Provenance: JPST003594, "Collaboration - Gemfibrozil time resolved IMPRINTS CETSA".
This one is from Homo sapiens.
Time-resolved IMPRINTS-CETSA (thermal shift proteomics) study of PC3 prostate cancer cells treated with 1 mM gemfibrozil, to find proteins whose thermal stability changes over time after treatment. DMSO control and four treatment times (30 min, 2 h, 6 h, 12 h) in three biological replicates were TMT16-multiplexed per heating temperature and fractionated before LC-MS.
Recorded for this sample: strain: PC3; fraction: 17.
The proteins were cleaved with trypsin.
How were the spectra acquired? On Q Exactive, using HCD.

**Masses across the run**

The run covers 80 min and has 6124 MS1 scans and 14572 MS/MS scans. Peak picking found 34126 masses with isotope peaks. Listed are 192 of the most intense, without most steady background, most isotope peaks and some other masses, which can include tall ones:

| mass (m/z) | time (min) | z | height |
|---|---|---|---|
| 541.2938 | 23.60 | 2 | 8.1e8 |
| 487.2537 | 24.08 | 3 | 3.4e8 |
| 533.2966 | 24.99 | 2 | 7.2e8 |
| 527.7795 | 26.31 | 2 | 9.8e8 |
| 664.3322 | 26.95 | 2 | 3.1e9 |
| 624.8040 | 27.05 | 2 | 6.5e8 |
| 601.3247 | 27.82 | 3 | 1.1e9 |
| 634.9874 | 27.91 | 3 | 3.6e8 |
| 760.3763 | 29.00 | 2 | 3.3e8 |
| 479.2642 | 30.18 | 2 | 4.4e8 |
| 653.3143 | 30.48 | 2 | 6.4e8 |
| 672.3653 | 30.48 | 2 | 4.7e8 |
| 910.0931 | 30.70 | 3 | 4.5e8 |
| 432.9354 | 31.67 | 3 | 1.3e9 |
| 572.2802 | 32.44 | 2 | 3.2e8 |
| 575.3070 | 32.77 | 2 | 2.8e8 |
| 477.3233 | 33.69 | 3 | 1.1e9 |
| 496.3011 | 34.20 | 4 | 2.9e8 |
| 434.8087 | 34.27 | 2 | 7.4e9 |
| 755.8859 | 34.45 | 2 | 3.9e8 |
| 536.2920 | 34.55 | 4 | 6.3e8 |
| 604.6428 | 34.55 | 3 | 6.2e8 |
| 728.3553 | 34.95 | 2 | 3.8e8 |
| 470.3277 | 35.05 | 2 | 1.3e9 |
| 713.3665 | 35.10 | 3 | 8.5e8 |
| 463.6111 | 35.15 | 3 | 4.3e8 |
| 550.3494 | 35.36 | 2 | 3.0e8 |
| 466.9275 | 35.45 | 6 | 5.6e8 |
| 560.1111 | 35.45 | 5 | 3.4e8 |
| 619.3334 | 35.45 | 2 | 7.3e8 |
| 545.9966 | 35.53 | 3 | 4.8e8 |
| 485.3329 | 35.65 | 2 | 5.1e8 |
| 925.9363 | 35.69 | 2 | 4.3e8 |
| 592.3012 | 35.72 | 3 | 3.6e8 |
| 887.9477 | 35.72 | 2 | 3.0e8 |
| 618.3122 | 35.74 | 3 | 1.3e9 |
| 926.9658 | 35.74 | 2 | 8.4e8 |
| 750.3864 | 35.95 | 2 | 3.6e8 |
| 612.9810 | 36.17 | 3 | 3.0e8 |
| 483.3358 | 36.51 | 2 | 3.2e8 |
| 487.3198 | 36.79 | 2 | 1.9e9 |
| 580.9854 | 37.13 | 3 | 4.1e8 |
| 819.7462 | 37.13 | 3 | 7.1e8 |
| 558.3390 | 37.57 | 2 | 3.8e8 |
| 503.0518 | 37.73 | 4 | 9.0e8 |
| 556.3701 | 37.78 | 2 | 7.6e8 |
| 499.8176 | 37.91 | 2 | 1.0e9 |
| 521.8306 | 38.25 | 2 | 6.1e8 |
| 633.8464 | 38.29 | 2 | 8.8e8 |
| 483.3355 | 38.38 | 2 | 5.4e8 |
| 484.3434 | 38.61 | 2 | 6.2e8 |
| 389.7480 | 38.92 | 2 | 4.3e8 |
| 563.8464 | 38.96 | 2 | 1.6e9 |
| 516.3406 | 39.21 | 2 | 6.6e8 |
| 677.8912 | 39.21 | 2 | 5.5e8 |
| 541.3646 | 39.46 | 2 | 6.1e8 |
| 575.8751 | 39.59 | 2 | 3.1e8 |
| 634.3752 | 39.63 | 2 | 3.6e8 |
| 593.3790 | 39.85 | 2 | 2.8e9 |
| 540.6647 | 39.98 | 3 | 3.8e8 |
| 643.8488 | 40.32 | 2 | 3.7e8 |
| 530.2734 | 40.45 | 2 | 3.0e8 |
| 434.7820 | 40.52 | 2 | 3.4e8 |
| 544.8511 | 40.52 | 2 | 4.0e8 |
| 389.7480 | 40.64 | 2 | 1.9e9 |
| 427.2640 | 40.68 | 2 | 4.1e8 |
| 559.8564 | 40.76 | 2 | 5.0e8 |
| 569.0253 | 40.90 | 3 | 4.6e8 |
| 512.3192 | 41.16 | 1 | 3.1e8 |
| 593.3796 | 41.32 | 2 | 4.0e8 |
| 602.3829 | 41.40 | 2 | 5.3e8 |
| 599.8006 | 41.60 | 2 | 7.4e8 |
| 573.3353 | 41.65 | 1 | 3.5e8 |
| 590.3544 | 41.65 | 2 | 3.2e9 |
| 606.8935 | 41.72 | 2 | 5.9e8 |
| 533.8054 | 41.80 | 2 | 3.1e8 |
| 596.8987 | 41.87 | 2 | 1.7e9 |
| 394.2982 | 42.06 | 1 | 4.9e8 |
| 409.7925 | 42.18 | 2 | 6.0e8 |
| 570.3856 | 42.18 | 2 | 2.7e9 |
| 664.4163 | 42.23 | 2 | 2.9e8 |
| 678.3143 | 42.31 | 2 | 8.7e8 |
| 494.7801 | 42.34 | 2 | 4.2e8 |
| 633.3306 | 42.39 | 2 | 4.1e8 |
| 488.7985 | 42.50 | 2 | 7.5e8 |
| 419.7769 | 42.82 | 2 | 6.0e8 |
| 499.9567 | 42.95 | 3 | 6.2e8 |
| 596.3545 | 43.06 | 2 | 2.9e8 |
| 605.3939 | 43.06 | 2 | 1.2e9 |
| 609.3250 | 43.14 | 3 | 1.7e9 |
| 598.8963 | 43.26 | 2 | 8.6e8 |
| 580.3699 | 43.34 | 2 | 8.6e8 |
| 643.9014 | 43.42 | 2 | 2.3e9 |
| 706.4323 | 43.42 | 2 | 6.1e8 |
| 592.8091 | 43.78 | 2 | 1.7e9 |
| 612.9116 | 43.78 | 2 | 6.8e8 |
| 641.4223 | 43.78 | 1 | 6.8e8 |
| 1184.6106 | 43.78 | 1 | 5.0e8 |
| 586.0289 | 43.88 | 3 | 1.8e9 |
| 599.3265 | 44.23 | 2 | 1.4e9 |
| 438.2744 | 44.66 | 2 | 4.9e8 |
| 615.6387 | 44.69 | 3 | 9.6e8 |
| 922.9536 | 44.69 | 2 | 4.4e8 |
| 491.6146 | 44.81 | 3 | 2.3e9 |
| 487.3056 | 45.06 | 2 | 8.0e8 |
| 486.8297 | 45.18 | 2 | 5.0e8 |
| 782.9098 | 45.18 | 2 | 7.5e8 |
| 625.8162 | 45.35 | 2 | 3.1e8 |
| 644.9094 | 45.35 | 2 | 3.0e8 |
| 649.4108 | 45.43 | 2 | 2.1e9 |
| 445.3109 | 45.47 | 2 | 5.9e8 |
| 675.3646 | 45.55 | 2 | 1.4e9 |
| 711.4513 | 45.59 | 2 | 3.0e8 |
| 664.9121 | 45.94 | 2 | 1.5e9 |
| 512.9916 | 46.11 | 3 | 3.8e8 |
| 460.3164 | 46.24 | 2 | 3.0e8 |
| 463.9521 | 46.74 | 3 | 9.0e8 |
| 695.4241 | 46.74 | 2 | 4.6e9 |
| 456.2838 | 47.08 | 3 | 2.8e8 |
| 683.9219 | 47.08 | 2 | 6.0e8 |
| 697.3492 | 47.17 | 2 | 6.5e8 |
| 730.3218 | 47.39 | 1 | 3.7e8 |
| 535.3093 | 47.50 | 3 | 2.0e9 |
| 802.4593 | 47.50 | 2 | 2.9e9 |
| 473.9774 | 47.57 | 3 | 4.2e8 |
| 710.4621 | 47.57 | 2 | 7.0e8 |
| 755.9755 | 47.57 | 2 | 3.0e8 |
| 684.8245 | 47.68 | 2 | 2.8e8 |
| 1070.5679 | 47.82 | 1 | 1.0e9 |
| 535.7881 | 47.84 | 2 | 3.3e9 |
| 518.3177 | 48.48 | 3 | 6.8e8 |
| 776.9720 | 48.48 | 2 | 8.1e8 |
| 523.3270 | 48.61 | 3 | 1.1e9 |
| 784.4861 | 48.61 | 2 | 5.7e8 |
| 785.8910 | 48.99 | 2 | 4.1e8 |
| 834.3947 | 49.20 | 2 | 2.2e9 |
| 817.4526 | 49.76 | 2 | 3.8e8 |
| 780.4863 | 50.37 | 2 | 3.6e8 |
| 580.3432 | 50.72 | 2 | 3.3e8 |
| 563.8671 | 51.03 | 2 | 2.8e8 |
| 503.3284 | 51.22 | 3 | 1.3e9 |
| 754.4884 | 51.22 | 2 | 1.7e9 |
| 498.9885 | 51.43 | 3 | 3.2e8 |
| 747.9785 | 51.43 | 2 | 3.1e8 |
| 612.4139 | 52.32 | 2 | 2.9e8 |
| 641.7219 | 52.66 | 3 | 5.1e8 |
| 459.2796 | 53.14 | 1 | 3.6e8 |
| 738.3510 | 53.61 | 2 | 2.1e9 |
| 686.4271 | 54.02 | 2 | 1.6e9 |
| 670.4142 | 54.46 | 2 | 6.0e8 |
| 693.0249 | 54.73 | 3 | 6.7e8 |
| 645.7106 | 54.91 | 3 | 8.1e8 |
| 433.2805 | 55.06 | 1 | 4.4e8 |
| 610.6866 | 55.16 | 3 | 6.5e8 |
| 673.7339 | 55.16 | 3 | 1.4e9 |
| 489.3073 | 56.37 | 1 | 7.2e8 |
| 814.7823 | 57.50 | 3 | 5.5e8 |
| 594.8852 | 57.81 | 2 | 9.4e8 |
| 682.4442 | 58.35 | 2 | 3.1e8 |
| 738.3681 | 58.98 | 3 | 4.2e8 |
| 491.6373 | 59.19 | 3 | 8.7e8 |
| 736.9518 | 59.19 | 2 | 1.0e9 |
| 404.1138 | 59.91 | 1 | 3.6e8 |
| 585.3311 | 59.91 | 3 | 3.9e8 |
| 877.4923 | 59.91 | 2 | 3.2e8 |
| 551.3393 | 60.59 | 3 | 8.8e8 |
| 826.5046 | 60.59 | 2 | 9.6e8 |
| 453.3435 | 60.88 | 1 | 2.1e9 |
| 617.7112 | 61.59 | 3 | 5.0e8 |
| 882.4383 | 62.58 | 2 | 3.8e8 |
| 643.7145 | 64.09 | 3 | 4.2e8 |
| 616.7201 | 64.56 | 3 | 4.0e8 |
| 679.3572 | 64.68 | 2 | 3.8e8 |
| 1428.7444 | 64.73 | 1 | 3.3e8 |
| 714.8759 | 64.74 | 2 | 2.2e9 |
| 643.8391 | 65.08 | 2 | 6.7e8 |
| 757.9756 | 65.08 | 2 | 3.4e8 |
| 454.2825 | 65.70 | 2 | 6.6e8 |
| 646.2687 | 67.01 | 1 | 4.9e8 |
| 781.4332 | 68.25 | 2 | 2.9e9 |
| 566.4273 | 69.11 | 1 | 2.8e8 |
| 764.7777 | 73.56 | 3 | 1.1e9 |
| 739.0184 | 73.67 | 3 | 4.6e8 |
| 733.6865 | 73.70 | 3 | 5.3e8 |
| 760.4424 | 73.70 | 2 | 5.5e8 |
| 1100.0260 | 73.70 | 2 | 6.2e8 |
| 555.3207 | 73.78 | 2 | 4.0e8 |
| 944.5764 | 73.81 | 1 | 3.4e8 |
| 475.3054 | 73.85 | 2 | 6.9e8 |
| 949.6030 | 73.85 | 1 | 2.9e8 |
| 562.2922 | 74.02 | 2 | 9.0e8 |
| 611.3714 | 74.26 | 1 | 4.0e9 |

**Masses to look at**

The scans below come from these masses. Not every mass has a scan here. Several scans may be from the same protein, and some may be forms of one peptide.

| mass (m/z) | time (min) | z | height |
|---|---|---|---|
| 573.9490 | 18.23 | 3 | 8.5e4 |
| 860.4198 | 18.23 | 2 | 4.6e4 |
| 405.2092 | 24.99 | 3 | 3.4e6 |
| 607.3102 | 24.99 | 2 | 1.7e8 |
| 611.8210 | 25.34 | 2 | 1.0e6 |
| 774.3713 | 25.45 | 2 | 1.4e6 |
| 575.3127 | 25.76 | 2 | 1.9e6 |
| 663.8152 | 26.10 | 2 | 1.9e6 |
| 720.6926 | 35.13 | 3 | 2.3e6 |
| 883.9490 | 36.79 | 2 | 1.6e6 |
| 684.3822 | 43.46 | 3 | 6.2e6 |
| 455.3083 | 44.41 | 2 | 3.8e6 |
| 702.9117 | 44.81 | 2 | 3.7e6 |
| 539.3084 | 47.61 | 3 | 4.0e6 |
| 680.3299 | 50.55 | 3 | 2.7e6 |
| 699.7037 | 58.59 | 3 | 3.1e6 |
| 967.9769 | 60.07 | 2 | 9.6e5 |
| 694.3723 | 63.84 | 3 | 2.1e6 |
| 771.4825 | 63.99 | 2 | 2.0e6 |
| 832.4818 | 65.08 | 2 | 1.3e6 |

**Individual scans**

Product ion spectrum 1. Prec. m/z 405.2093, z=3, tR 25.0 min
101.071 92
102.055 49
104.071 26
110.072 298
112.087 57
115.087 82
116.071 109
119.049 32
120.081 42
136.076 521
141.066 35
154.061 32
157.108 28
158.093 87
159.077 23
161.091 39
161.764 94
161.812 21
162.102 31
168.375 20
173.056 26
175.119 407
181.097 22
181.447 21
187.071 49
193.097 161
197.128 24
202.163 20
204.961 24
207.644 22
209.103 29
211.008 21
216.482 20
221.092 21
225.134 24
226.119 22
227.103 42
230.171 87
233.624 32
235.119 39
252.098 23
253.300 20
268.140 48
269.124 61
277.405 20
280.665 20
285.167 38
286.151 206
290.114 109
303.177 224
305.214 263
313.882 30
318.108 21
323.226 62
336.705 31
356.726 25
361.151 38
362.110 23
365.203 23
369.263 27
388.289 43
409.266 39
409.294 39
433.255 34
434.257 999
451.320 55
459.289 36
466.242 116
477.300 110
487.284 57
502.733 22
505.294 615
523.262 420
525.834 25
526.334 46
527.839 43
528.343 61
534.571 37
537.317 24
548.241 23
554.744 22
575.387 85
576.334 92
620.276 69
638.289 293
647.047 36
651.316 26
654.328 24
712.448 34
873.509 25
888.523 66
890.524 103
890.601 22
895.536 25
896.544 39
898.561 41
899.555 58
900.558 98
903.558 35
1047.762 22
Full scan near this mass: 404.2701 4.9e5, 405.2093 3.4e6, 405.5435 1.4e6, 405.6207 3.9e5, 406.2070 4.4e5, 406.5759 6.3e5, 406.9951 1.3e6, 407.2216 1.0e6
Peaks accounted for:
- 175.119: y1
- 303.177: y2
- 466.242: y3
- 233.624: y3^2+
- 523.262: y4
- 638.289: y5
- 434.257: b1
- 505.294: b2
- 576.334: b3
- 157.108: y1-H2O
- 158.093: y1-NH3
- 285.167: y2-H2O
- 286.151: y2-NH3
- 620.276: y5-H2O
- 487.284: b2-H2O
- 477.300: a2
- 159.077: int AD-CO
- 173.056: int DG
- 187.071: int AD
- 193.097: int GY-CO
- 221.092: int GY
- 101.071: Imm-Q
- 102.055: Imm-E
- 112.087: Imm-R-NH3
- 136.076: Imm-Y
- 305.214: intact tag
Rank 1: (tmtpro)-EAADGYQR (confidence 99%)
Protein: Stress-induced-phosphoprotein 1 (STIP1, P31948)

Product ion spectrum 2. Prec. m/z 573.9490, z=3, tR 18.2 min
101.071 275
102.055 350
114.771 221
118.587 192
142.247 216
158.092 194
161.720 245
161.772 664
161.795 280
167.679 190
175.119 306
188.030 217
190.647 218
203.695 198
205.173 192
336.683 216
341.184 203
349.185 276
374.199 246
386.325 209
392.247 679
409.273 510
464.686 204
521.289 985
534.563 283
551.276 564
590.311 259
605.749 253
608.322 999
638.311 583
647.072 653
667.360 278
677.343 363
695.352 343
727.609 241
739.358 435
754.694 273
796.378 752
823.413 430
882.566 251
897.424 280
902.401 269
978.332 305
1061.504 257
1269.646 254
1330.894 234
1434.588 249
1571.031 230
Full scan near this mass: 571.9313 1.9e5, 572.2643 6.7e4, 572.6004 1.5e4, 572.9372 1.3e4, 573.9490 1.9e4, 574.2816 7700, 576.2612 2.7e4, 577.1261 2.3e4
Peaks accounted for:
- 175.119: y1
- 349.185: y3
- 551.276: y5
- 638.311: y6
- 739.358: y7
- 796.378: y8
- 897.424: y9
- 392.247: b1
- 521.289: b2
- 608.322: b3
- 695.352: b4
- 823.413: b5
- 158.092: y1-NH3
- 590.311: b3-H2O
- 677.343: b4-H2O
- 667.360: a4
- 101.071: Imm-Q
- 102.055: Imm-E
Rank 1: (tmtpro)-SESSQTGTSTTSSR (confidence 99%)
Protein: Eukaryotic translation initiation factor 4B (EIF4B, P23588)

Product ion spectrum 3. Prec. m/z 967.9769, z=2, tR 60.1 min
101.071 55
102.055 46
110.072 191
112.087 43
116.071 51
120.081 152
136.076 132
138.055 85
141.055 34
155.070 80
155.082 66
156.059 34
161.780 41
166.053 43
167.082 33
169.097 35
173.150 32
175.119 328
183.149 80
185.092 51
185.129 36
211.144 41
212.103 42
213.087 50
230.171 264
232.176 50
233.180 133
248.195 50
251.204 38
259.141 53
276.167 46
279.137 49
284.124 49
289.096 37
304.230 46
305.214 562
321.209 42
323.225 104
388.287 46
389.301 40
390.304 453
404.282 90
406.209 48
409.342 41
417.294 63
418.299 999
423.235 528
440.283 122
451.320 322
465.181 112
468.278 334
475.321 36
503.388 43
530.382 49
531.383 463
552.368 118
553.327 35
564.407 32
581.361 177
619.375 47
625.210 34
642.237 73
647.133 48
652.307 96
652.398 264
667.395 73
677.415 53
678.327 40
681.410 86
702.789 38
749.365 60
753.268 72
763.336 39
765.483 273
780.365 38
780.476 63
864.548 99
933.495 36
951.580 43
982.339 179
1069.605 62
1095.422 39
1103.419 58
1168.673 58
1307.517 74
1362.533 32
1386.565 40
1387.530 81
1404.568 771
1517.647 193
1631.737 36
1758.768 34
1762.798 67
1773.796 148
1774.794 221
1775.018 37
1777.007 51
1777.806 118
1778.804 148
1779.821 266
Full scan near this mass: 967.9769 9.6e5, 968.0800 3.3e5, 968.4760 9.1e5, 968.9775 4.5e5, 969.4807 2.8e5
Peaks accounted for:
- 175.119: y1
- 276.167: y2
- 423.235: y3
- 652.307: y6
- 780.365: y7
- 1103.419: y9
- 1307.517: y11
- 1404.568: y12
- 702.789: y12^2+
- 1517.647: y13
- 418.299: b1
- 531.383: b2
- 259.141: y2-NH3
- 406.209: y3-NH3
- 763.336: y7-NH3
- 1386.565: y12-H2O
- 1387.530: y12-NH3
- 390.304: a1
- 503.388: a2
- 465.181: int PGFM(diox)
- 625.210: int PGFM(diox)C(cam)
- 753.268: int PGFM(diox)C(cam)Q
- 101.071: Imm-Q
- 112.087: Imm-R-NH3
- 120.081: Imm-F
- 305.214: intact tag
Rank 1: (tmtpro)-IIPGFM(diox)C(cam)QGGDFTR (confidence 90%)
Protein: Peptidyl-prolyl cis-trans isomerase A (PPIA, P62937) (or a close relative)

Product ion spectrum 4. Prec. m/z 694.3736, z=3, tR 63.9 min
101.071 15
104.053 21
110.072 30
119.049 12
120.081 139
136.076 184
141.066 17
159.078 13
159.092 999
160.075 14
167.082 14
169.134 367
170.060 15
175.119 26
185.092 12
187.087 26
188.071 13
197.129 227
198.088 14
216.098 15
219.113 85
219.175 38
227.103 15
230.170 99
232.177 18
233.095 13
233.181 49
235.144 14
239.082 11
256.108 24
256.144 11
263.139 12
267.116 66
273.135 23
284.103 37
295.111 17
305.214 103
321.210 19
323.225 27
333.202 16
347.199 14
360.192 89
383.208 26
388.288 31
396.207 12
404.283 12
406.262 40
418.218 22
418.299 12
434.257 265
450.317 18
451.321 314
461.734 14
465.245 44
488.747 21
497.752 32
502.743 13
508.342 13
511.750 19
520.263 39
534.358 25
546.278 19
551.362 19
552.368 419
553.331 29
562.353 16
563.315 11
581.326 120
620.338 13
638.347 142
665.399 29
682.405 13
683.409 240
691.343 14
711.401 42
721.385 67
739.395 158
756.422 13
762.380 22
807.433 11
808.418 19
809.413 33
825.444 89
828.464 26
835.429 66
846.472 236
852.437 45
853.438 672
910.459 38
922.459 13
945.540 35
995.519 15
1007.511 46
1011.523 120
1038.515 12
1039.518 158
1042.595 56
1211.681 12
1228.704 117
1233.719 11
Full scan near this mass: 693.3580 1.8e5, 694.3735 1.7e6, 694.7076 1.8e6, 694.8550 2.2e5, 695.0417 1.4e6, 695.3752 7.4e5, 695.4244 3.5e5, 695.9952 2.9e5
Peaks accounted for:
- 451.321: y1
- 552.368: y2
- 683.409: y3
- 846.472: y4
- 945.540: y5
- 1042.595: y6
- 434.257: b1
- 581.326: b2
- 638.347: b3
- 739.395: b4
- 853.438: b5
- 1039.518: b6
- 534.358: y2-H2O
- 665.399: y3-H2O
- 333.202: y3-H2O^2+
- 828.464: y4-H2O
- 563.315: b2-H2O
- 620.338: b3-H2O
- 721.385: b4-H2O
- 835.429: b5-H2O
- 406.262: a1
- 553.331: a2
- 711.401: a4
- 825.444: a5
- 1011.523: a6
- 141.066: int GT-H2O
- 159.078: int GT
- 169.134: int PV-CO
- 197.129: int PV
- 198.088: int TN-H2O
- 216.098: int TN
- 233.095: int MT
- 235.144: int VY-CO
- 263.139: int VY
- 267.116: int YM-CO
- 295.111: int YM
- 360.192: int PVY
- 383.208: int WPV
- 104.053: Imm-M
- 120.081: Imm-F
- 136.076: Imm-Y
- 159.092: Imm-W
- 305.214: intact tag
Rank 1: (tmtpro)-EFGTNWPVYMTK(tmtpro) (confidence 99%)
Protein: Cytidine deaminase (CDA, P32320)

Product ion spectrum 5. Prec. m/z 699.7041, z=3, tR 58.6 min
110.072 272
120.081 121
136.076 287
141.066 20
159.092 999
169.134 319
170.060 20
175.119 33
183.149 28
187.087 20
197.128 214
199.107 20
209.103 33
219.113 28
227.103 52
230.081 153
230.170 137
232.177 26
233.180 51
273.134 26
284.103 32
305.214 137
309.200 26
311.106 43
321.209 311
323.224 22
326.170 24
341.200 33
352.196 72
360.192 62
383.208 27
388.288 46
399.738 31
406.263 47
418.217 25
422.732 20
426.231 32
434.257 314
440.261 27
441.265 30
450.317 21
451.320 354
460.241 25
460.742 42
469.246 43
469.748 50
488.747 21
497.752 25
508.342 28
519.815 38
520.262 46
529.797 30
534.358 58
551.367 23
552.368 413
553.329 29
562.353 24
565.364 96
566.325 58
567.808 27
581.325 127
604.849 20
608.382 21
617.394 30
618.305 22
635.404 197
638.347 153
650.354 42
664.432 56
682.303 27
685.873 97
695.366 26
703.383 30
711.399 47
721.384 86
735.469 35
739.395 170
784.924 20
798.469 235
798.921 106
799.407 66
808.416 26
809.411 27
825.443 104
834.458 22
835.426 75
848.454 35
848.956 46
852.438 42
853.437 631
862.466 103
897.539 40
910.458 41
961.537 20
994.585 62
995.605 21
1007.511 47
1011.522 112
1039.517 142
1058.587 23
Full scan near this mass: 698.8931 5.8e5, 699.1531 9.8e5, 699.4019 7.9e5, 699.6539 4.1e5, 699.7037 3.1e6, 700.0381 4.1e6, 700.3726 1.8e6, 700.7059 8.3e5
Compared with scan 4, the neutral mass is about 15.99 Da heavier. The peaks in common include scan 4's b1, b2, b3, b4, b5, b6, y1 and y2. Moved by the same mass: that scan's y4 to 862.466, y5 to 961.537, y6 to 1058.587.
Peaks accounted for:
- 451.320: y1
- 552.368: y2
- 862.466: y4
- 961.537: y5
- 1058.587: y6
- 529.797: y6^2+
- 434.257: b1
- 581.325: b2
- 638.347: b3
- 739.395: b4
- 853.437: b5
- 1039.517: b6
- 534.358: y2-H2O
- 635.404: y3-CH4SO
- 341.200: y3-H2O^2+
- 798.469: y4-CH4SO
- 422.732: y4-H2O^2+
- 897.539: y5-CH4SO
- 994.585: y6-CH4SO
- 721.384: b4-H2O
- 835.426: b5-H2O
- 406.263: a1
- 553.329: a2
- 711.399: a4
- 825.443: a5
- 1011.522: a6
- 169.134: int PV-CO
- 197.128: int PV
- 311.106: int YM(ox)
- 360.192: int PVY
- 383.208: int WPV
- 120.081: Imm-F
- 136.076: Imm-Y
- 159.092: Imm-W
- 305.214: intact tag
Rank 1: (tmtpro)-EFGTNWPVYM(ox)TK(tmtpro) (confidence 99%)
Protein: Cytidine deaminase (CDA, P32320)

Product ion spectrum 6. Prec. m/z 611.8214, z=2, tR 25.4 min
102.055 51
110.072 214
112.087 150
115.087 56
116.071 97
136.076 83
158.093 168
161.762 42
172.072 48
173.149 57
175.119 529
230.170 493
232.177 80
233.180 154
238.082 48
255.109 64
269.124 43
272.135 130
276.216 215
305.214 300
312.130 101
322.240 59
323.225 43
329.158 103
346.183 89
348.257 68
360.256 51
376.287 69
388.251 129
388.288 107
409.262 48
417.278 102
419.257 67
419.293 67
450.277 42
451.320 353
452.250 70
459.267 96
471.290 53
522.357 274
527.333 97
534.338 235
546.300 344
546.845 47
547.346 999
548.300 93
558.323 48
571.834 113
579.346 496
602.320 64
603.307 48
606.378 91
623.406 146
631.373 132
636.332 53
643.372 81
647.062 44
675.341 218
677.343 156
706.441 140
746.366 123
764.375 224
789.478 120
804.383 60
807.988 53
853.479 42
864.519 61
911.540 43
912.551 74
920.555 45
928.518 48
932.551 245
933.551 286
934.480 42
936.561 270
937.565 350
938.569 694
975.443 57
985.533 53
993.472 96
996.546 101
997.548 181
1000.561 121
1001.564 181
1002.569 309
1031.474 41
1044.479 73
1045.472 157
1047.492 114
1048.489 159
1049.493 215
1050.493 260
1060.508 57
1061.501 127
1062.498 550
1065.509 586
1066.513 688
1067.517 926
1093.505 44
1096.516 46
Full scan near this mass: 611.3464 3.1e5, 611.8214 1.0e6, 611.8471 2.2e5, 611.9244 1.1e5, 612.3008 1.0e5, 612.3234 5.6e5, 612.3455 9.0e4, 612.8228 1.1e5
Peaks accounted for:
- 175.119: y1
- 346.183: y3
- 459.267: y4
- 546.300: y5
- 675.341: y6
- 804.383: y7
- 419.257: b1
- 548.300: b2
- 677.343: b3
- 764.375: b4
- 934.480: b6
- 158.093: y1-NH3
- 272.135: y2-NH3
- 329.158: y3-NH3
- 746.366: b4-H2O
- 603.307: prec-NH3^2+
- 102.055: Imm-E
- 112.087: Imm-R-NH3
- 305.214: intact tag
Rank 1: (tmtpro)-NEESLGNR (confidence 99%)
Protein: Eukaryotic translation initiation factor 4B (EIF4B, P23588)

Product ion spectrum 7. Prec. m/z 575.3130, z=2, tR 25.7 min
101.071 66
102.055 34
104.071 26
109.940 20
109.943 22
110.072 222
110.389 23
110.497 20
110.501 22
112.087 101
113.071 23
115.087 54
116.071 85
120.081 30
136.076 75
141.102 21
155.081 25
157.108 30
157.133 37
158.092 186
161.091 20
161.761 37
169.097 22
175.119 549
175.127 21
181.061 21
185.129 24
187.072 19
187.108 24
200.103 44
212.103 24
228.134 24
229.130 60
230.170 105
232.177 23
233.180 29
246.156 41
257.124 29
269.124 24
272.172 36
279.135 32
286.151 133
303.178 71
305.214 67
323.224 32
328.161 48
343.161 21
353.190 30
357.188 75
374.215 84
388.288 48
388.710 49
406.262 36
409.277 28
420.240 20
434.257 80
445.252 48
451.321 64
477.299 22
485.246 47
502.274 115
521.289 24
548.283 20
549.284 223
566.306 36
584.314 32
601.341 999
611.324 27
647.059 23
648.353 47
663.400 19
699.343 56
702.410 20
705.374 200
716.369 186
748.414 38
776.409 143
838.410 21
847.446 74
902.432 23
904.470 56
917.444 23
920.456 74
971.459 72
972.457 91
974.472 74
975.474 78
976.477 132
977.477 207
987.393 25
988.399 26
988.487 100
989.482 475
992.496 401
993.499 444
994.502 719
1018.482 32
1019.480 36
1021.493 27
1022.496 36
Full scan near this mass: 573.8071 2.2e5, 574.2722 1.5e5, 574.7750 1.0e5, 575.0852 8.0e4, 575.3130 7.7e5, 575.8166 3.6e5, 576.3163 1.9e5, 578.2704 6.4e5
Peaks accounted for:
- 175.119: y1
- 246.156: y2
- 303.178: y3
- 374.215: y4
- 445.252: y5
- 502.274: y6
- 601.341: y7
- 716.369: y8
- 434.257: b1
- 549.284: b2
- 648.353: b3
- 705.374: b4
- 776.409: b5
- 847.446: b6
- 904.470: b7
- 157.108: y1-H2O
- 158.092: y1-NH3
- 229.130: y2-NH3
- 286.151: y3-NH3
- 357.188: y4-NH3
- 485.246: y6-NH3
- 584.314: y7-NH3
- 699.343: y8-NH3
- 406.262: a1
- 521.289: a2
- 748.414: a5
- 566.306: prec-H2O^2+
- 200.103: int GAA
- 228.134: int VGA
- 257.124: int GAAG
- 343.161: int DVGA
- 102.055: Imm-E
- 112.087: Imm-R-NH3
- 305.214: intact tag
Rank 1: (tmtpro)-EDVGAAGAR (confidence 99%)
Protein: Retinitis pigmentosa 9 protein (RP9, Q8TA86)

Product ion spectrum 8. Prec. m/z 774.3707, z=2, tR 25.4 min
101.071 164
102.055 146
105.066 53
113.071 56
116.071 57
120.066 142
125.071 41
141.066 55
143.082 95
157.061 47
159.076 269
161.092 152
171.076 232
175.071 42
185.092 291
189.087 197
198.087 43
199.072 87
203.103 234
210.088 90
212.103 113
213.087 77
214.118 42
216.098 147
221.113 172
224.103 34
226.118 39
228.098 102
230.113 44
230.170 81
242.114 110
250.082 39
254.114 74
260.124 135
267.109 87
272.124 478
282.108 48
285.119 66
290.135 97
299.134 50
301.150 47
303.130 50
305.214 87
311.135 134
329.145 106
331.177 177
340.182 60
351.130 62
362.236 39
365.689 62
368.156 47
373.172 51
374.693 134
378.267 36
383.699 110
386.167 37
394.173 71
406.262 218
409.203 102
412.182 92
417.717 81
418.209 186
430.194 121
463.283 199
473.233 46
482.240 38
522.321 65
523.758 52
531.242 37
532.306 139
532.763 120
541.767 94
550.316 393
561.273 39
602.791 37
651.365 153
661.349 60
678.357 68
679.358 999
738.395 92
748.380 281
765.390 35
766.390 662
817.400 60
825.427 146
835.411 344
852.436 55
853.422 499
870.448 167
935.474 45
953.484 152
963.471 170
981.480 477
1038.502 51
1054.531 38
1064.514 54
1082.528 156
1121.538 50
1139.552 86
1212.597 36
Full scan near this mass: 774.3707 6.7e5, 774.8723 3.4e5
Peaks accounted for:
- 120.066: y1
- 221.113: y2
- 406.262: b1
- 463.283: b2
- 550.316: b3
- 679.358: b4
- 766.390: b5
- 853.422: b6
- 981.480: b7
- 1082.528: b8
- 1139.552: b9
- 102.055: y1-H2O
- 203.103: y2-H2O
- 290.135: y3-H2O
- 532.306: b3-H2O
- 661.349: b4-H2O
- 748.380: b5-H2O
- 835.411: b6-H2O
- 963.471: b7-H2O
- 1064.514: b8-H2O
- 1121.538: b9-H2O
- 378.267: a1
- 522.321: a3
- 651.365: a4
- 738.395: a5
- 825.427: a6
- 953.484: a7
- 1054.531: a8
- 141.066: int TG-H2O
- 157.061: int SS-H2O
- 159.076: int TG
- 161.092: int TS-CO
- 171.076: int TS-H2O
- 175.071: int SS
- 189.087: int TS
- 198.087: int SQ-H2O
- 212.103: int QT-H2O
- 216.098: int SQ
- 230.113: int QT
- 242.114: int TGT-H2O
- 260.124: int TGT
- 285.119: int SSQ-H2O
- 303.130: int SSQ
- 101.071: Imm-Q
- 305.214: intact tag
Rank 1: (tmtpro)-TGSESSQTGTSTT (confidence 99%)
Protein: Eukaryotic translation initiation factor 4B (EIF4B, P23588)

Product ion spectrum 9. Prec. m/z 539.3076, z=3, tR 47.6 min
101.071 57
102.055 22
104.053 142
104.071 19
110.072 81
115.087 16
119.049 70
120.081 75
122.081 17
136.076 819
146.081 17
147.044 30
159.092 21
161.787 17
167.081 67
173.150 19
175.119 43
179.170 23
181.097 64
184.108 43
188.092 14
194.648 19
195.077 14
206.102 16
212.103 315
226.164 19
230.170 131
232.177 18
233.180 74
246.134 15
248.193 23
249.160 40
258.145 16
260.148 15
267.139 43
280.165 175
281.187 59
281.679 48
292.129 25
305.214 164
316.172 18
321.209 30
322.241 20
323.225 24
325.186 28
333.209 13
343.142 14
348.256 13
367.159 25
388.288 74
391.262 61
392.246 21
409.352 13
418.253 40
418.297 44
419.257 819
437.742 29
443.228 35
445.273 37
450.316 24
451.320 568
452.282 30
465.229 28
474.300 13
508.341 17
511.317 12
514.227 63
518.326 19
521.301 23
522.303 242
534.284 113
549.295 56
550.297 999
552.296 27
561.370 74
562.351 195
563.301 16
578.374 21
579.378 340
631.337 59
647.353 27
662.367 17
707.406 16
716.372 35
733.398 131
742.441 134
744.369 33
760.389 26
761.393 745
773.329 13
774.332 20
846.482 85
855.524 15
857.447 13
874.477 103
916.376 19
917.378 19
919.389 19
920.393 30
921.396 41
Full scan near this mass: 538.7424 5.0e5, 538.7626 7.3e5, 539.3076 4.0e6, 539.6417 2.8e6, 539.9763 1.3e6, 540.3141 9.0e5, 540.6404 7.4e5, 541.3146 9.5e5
Peaks accounted for:
- 451.320: y1
- 226.164: y1^2+
- 579.378: y2
- 742.441: y3
- 855.524: y4
- 419.257: b1
- 550.297: b2
- 647.353: b3
- 761.393: b4
- 874.477: b5
- 561.370: y2-H2O
- 562.351: y2-NH3
- 281.679: y2-NH3^2+
- 744.369: b4-NH3
- 857.447: b5-NH3
- 391.262: a1
- 522.303: a2
- 733.398: a4
- 846.482: a5
- 184.108: int PN-CO
- 212.103: int PN
- 292.129: int YQ
- 325.186: int PNL
- 343.142: int MPN
- 101.071: Imm-Q
- 104.053: Imm-M
- 136.076: Imm-Y
- 305.214: intact tag
Rank 1: (tmtpro)-NMPNLYQK(tmtpro) (confidence 99%)
Protein: Stress-induced-phosphoprotein 1 (STIP1, P31948)

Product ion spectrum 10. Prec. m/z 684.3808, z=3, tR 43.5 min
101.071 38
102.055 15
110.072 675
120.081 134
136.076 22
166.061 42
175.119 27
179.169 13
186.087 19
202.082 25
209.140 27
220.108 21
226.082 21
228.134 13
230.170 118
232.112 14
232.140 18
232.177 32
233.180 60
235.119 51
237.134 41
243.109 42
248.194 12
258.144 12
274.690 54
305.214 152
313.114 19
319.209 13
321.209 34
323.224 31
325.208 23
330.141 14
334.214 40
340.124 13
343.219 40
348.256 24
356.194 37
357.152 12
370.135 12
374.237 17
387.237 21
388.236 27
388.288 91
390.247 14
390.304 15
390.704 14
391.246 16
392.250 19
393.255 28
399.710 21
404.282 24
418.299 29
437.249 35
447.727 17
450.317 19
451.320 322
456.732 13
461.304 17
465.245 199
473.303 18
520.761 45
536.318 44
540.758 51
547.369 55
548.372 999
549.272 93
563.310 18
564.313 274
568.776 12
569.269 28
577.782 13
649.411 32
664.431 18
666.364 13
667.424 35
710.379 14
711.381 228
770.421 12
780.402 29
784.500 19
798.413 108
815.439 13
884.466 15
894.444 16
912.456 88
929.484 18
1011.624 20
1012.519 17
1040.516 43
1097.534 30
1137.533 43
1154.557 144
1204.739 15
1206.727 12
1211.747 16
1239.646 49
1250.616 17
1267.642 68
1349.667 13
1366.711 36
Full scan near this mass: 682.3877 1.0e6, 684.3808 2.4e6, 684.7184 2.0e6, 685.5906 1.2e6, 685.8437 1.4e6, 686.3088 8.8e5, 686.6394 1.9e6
Peaks accounted for:
- 451.320: y1
- 548.372: y2
- 274.690: y2^2+
- 343.219: y3^2+
- 784.500: y4
- 1011.624: y7
- 465.245: b1
- 564.313: b2
- 711.381: b3
- 798.413: b4
- 912.456: b5
- 1040.516: b6
- 1097.534: b7
- 1154.557: b8
- 1267.642: b9
- 1366.711: b10
- 667.424: y3-H2O
- 780.402: b4-H2O
- 894.444: b5-H2O
- 1137.533: b8-NH3
- 1250.616: b9-NH3
- 437.249: a1
- 536.318: a2
- 770.421: a4
- 884.466: a5
- 1012.519: a6
- 1239.646: a9
- 186.087: int QG
- 202.082: int SN
- 209.140: int VH-CO
- 228.134: int GGL
- 235.119: int HP
- 237.134: int VH
- 243.109: int NQ
- 330.141: int SNQ
- 356.194: int QGGL
- 357.152: int NQGG
- 101.071: Imm-Q
- 110.072: Imm-H
- 120.081: Imm-F
- 305.214: intact tag
Rank 1: (tmtpro)-C(cam)VFSNQGGLVHPK(tmtpro) (confidence 99%)
Protein: Eukaryotic translation initiation factor 6 (EIF6, P56537)

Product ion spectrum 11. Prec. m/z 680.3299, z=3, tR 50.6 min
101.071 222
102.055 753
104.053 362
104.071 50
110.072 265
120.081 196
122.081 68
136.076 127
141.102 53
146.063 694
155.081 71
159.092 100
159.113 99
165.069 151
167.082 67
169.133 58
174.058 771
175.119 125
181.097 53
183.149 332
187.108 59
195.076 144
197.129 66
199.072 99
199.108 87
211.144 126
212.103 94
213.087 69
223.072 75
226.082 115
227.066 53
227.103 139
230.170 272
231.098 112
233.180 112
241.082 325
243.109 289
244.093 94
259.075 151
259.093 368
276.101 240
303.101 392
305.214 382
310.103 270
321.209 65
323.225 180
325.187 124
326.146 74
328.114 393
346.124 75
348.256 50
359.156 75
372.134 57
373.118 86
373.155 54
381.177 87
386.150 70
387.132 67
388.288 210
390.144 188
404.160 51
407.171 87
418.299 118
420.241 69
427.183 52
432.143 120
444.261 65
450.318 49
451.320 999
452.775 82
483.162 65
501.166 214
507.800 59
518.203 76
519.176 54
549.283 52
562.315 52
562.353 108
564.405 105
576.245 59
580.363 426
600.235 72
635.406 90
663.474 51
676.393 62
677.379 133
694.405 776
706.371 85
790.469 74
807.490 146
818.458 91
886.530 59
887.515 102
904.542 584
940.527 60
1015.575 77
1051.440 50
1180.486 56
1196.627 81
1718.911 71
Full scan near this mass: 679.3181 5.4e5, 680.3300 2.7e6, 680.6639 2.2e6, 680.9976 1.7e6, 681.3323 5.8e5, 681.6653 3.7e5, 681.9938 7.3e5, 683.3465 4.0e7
Peaks accounted for:
- 451.320: y1
- 580.363: y2
- 694.405: y3
- 807.490: y4
- 904.542: y5
- 452.775: y5^2+
- 174.058: b1
- 303.101: b2
- 432.143: b3
- 519.176: b4
- 562.353: y2-H2O
- 676.393: y3-H2O
- 677.379: y3-NH3
- 790.469: y4-NH3
- 886.530: y5-H2O
- 887.515: y5-NH3
- 444.261: y5-NH3^2+
- 1015.575: y6-NH3
- 507.800: y6-H2O^2+
- 501.166: b4-H2O
- 600.235: b5-H2O
- 146.063: a1
- 325.187: int PLN
- 328.114: int EES-H2O
- 346.124: int EES
- 373.155: int M(ox)QP
- 390.144: int NQM(ox)
- 404.160: int QM(ox)Q
- 518.203: int NQM(ox)Q
- 101.071: Imm-Q
- 102.055: Imm-E
- 104.053: Imm-M
- 305.214: intact tag
Rank 1: (ac)-MEESVNQM(ox)QPLNEK(tmtpro) (confidence 99%)
Protein: RNA-binding protein RO60 (RO60, P10155)

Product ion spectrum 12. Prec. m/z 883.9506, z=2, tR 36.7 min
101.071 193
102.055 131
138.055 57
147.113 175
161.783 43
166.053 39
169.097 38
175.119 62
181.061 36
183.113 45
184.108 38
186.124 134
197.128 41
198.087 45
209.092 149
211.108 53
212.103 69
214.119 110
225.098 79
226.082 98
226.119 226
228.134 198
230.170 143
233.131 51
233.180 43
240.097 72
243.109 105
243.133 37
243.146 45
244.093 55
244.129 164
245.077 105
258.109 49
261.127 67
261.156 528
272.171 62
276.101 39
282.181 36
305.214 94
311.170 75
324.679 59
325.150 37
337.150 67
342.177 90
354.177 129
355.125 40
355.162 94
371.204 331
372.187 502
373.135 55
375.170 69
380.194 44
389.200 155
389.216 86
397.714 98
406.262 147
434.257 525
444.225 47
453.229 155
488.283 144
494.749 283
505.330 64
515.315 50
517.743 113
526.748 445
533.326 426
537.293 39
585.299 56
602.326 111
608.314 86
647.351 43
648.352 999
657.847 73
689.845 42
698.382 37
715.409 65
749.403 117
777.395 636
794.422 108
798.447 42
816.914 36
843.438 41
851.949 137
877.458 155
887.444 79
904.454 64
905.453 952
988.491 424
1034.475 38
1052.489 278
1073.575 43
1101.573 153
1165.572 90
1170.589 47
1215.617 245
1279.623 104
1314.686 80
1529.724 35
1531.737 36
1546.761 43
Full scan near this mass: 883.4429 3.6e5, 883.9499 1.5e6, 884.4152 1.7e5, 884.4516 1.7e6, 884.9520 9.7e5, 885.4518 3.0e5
Peaks accounted for: no ion series assigned
Rank 1: not identified

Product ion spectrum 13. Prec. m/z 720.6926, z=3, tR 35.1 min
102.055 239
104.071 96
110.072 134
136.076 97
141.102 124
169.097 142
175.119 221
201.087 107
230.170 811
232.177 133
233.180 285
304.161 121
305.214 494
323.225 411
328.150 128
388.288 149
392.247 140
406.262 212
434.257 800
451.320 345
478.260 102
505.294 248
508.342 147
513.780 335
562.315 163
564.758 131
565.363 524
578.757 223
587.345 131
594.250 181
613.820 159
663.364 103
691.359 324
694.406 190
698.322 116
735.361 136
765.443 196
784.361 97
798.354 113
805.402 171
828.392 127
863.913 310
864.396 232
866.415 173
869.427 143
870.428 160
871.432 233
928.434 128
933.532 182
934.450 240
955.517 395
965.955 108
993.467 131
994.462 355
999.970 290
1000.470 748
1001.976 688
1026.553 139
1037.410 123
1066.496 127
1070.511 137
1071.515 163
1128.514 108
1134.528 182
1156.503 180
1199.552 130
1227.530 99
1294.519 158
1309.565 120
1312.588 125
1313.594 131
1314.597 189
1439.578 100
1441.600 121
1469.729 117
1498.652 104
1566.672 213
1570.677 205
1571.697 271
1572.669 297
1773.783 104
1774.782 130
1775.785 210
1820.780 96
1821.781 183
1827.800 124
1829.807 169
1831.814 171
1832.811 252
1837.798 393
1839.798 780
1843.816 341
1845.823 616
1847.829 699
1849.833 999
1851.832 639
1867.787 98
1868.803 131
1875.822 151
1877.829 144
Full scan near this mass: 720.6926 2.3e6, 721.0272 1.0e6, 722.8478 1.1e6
Peaks accounted for: no ion series assigned
Rank 1: not identified

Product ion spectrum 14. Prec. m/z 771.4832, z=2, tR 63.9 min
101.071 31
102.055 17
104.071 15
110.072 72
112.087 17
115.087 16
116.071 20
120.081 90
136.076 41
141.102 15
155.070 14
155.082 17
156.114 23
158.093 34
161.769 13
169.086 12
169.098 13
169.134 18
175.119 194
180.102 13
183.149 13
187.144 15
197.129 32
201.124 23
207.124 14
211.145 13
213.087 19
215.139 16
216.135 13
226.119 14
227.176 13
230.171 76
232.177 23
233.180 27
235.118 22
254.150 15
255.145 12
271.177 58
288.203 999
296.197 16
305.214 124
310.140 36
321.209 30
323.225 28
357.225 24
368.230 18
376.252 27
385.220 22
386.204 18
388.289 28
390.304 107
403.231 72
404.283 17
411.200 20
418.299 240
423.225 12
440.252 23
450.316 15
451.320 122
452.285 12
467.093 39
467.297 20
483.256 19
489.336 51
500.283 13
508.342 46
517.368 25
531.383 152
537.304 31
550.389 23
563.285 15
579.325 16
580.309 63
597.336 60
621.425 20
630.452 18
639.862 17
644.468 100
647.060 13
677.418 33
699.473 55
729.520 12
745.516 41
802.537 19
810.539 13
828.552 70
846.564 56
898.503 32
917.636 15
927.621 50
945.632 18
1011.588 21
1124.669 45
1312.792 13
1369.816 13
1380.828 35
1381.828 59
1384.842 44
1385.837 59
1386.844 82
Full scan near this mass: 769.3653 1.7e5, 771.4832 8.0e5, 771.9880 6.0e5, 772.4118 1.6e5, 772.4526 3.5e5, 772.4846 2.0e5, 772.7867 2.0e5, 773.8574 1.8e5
Peaks accounted for:
- 175.119: y1
- 288.203: y2
- 403.231: y3
- 500.283: y4
- 597.336: y5
- 898.503: y8
- 1011.588: y9
- 1124.669: y10
- 418.299: b1
- 531.383: b2
- 644.468: b3
- 745.516: b4
- 846.564: b5
- 945.632: b6
- 158.093: y1-NH3
- 271.177: y2-NH3
- 385.220: y3-H2O
- 386.204: y3-NH3
- 483.256: y4-NH3
- 580.309: y5-NH3
- 828.552: b5-H2O
- 927.621: b6-H2O
- 390.304: a1
- 917.636: a6
- 169.134: int VP-CO
- 187.144: int IT-CO
- 197.129: int VP
- 201.124: int TV
- 213.087: int PN(deam)
- 215.139: int IT
- 227.176: int LI
- 310.140: int PPN(deam)
- 423.225: int PPN(deam)L
- 112.087: Imm-R-NH3
- 305.214: intact tag
Rank 1: (tmtpro)-ILITTVPPN(deam)LR (confidence 99%)
Protein: Interleukin enhancer-binding factor 2 (ILF2, Q12905)

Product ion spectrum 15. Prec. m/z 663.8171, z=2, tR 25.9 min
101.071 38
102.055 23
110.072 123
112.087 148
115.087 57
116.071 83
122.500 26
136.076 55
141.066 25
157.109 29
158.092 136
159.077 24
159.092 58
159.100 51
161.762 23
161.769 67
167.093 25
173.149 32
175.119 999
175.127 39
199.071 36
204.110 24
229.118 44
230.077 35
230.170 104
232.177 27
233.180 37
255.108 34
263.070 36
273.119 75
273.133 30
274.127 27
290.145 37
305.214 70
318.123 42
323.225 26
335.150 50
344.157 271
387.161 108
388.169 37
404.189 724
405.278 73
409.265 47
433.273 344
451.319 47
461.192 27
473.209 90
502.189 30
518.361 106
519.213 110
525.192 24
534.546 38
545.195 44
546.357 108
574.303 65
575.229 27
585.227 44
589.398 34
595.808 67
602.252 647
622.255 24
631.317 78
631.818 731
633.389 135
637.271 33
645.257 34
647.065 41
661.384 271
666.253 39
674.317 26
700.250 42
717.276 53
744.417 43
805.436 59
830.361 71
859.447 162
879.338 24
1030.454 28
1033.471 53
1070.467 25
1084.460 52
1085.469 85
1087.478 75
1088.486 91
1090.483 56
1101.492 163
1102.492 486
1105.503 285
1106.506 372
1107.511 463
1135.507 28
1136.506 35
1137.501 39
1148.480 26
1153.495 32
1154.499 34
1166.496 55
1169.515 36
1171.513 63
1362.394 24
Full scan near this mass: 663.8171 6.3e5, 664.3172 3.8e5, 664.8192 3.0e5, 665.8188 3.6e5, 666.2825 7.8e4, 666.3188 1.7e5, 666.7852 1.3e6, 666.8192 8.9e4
Peaks accounted for:
- 175.119: y1
- 290.145: y2
- 404.189: y3
- 519.213: y4
- 666.253: y5
- 433.273: b1
- 546.357: b2
- 661.384: b3
- 157.109: y1-H2O
- 158.092: y1-NH3
- 273.119: y2-NH3
- 387.161: y3-NH3
- 502.189: y4-NH3
- 602.252: y5-CH4SO
- 717.276: y6-CH4SO
- 830.361: y7-CH4SO
- 744.417: b4-CH4SO
- 859.447: b5-CH4SO
- 405.278: a1
- 518.361: a2
- 633.389: a3
- 631.818: prec-CH4SO^2+
- 101.071: Imm-Q
- 112.087: Imm-R-NH3
- 305.214: intact tag
Rank 1: (tmtpro)-QIDM(ox)DNDR (confidence 99%)
Protein: Peptidyl-prolyl cis-trans isomerase FKBP7 (FKBP7, Q9Y680)

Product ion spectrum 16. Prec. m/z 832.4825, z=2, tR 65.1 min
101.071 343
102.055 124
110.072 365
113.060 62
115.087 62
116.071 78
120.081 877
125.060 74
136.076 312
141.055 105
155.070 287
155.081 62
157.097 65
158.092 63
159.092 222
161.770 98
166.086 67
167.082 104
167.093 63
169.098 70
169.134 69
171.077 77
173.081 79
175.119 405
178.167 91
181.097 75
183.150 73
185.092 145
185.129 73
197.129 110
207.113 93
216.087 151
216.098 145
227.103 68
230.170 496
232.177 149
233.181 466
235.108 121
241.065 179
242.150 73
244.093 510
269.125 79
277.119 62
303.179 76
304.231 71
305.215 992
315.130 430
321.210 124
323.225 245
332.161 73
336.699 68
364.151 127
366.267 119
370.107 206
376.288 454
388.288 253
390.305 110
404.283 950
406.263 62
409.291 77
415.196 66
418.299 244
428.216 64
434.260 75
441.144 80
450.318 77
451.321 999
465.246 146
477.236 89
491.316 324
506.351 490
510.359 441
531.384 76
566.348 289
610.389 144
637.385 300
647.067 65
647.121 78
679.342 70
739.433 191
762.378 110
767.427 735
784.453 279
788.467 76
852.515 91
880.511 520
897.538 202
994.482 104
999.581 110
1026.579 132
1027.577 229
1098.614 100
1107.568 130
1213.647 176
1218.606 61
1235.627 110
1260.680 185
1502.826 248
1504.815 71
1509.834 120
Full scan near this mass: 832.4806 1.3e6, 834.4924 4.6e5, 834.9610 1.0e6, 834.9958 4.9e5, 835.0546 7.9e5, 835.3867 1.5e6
Peaks accounted for:
- 451.321: y1
- 566.348: y2
- 637.385: y3
- 784.453: y4
- 897.538: y5
- 1026.579: y6
- 1260.680: y8
- 404.283: b1
- 491.316: b2
- 767.427: b4
- 880.511: b5
- 1027.577: b6
- 1098.614: b7
- 1213.647: b8
- 376.288: a1
- 610.389: a3
- 739.433: a4
- 852.515: a5
- 999.581: a6
- 364.151: int SFE
- 477.236: int SFEL
- 102.055: Imm-E
- 120.081: Imm-F
- 305.215: intact tag
Rank 1: (tmtpro)-VSFELFADK(tmtpro) (confidence 99%)
Protein: Peptidyl-prolyl cis-trans isomerase A (PPIA, P62937)

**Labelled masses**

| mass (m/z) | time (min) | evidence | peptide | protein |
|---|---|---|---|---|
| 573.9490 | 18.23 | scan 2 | (tmtpro)-SESSQTGTSTTSSR | EIF4B |
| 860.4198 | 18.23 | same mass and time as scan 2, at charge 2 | (tmtpro)-SESSQTGTSTTSSR | EIF4B |
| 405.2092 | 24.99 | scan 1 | (tmtpro)-EAADGYQR | STIP1 |
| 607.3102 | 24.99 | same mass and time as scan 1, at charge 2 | (tmtpro)-EAADGYQR | STIP1 |
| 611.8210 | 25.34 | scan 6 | (tmtpro)-NEESLGNR | EIF4B |
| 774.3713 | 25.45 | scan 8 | (tmtpro)-TGSESSQTGTSTT | EIF4B |
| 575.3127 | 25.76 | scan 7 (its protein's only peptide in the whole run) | (tmtpro)-EDVGAAGAR | RP9 (rests on one peptide) |
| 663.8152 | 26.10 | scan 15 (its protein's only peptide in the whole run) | (tmtpro)-QIDM(ox)DNDR | FKBP7 (rests on one peptide) |
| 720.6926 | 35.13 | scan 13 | no label | - |
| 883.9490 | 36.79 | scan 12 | no label | - |
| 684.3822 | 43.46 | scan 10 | (tmtpro)-C(cam)VFSNQGGLVHPK(tmtpro) | EIF6 |
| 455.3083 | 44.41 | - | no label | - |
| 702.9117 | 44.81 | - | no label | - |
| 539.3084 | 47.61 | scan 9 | (tmtpro)-NMPNLYQK(tmtpro) | STIP1 |
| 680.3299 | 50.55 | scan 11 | (ac)-MEESVNQM(ox)QPLNEK(tmtpro) | RO60 |
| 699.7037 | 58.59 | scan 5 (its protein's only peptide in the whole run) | (tmtpro)-EFGTNWPVYM(ox)TK(tmtpro) | CDA (rests on one peptide) |
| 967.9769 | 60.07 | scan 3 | (tmtpro)-IIPGFM(diox)C(cam)QGGDFTR | PPIA (or a close relative) |
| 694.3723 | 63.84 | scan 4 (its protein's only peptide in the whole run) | (tmtpro)-EFGTNWPVYMTK(tmtpro) | CDA (rests on one peptide) |
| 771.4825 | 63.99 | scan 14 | (tmtpro)-ILITTVPPN(deam)LR | ILF2 |
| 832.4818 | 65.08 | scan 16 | (tmtpro)-VSFELFADK(tmtpro) | PPIA |

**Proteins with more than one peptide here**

- Scans 1 and 9: 2 peptides of Stress-induced-phosphoprotein 1 (STIP1, P31948). These scans cover residues 129-136 and 463-470 of its 543 residues.
- Scans 2, 6 and 8: 3 peptides of Eukaryotic translation initiation factor 4B (EIF4B, P23588). These scans cover residues 157-164 and 420-435 of its 611 residues.
- Scans 3 and 16: 2 peptides of Peptidyl-prolyl cis-trans isomerase A (PPIA, P62937). These scans cover residues 20-28 and 56-69 of its 165 residues. 1 of the peptides could also come from a close relative.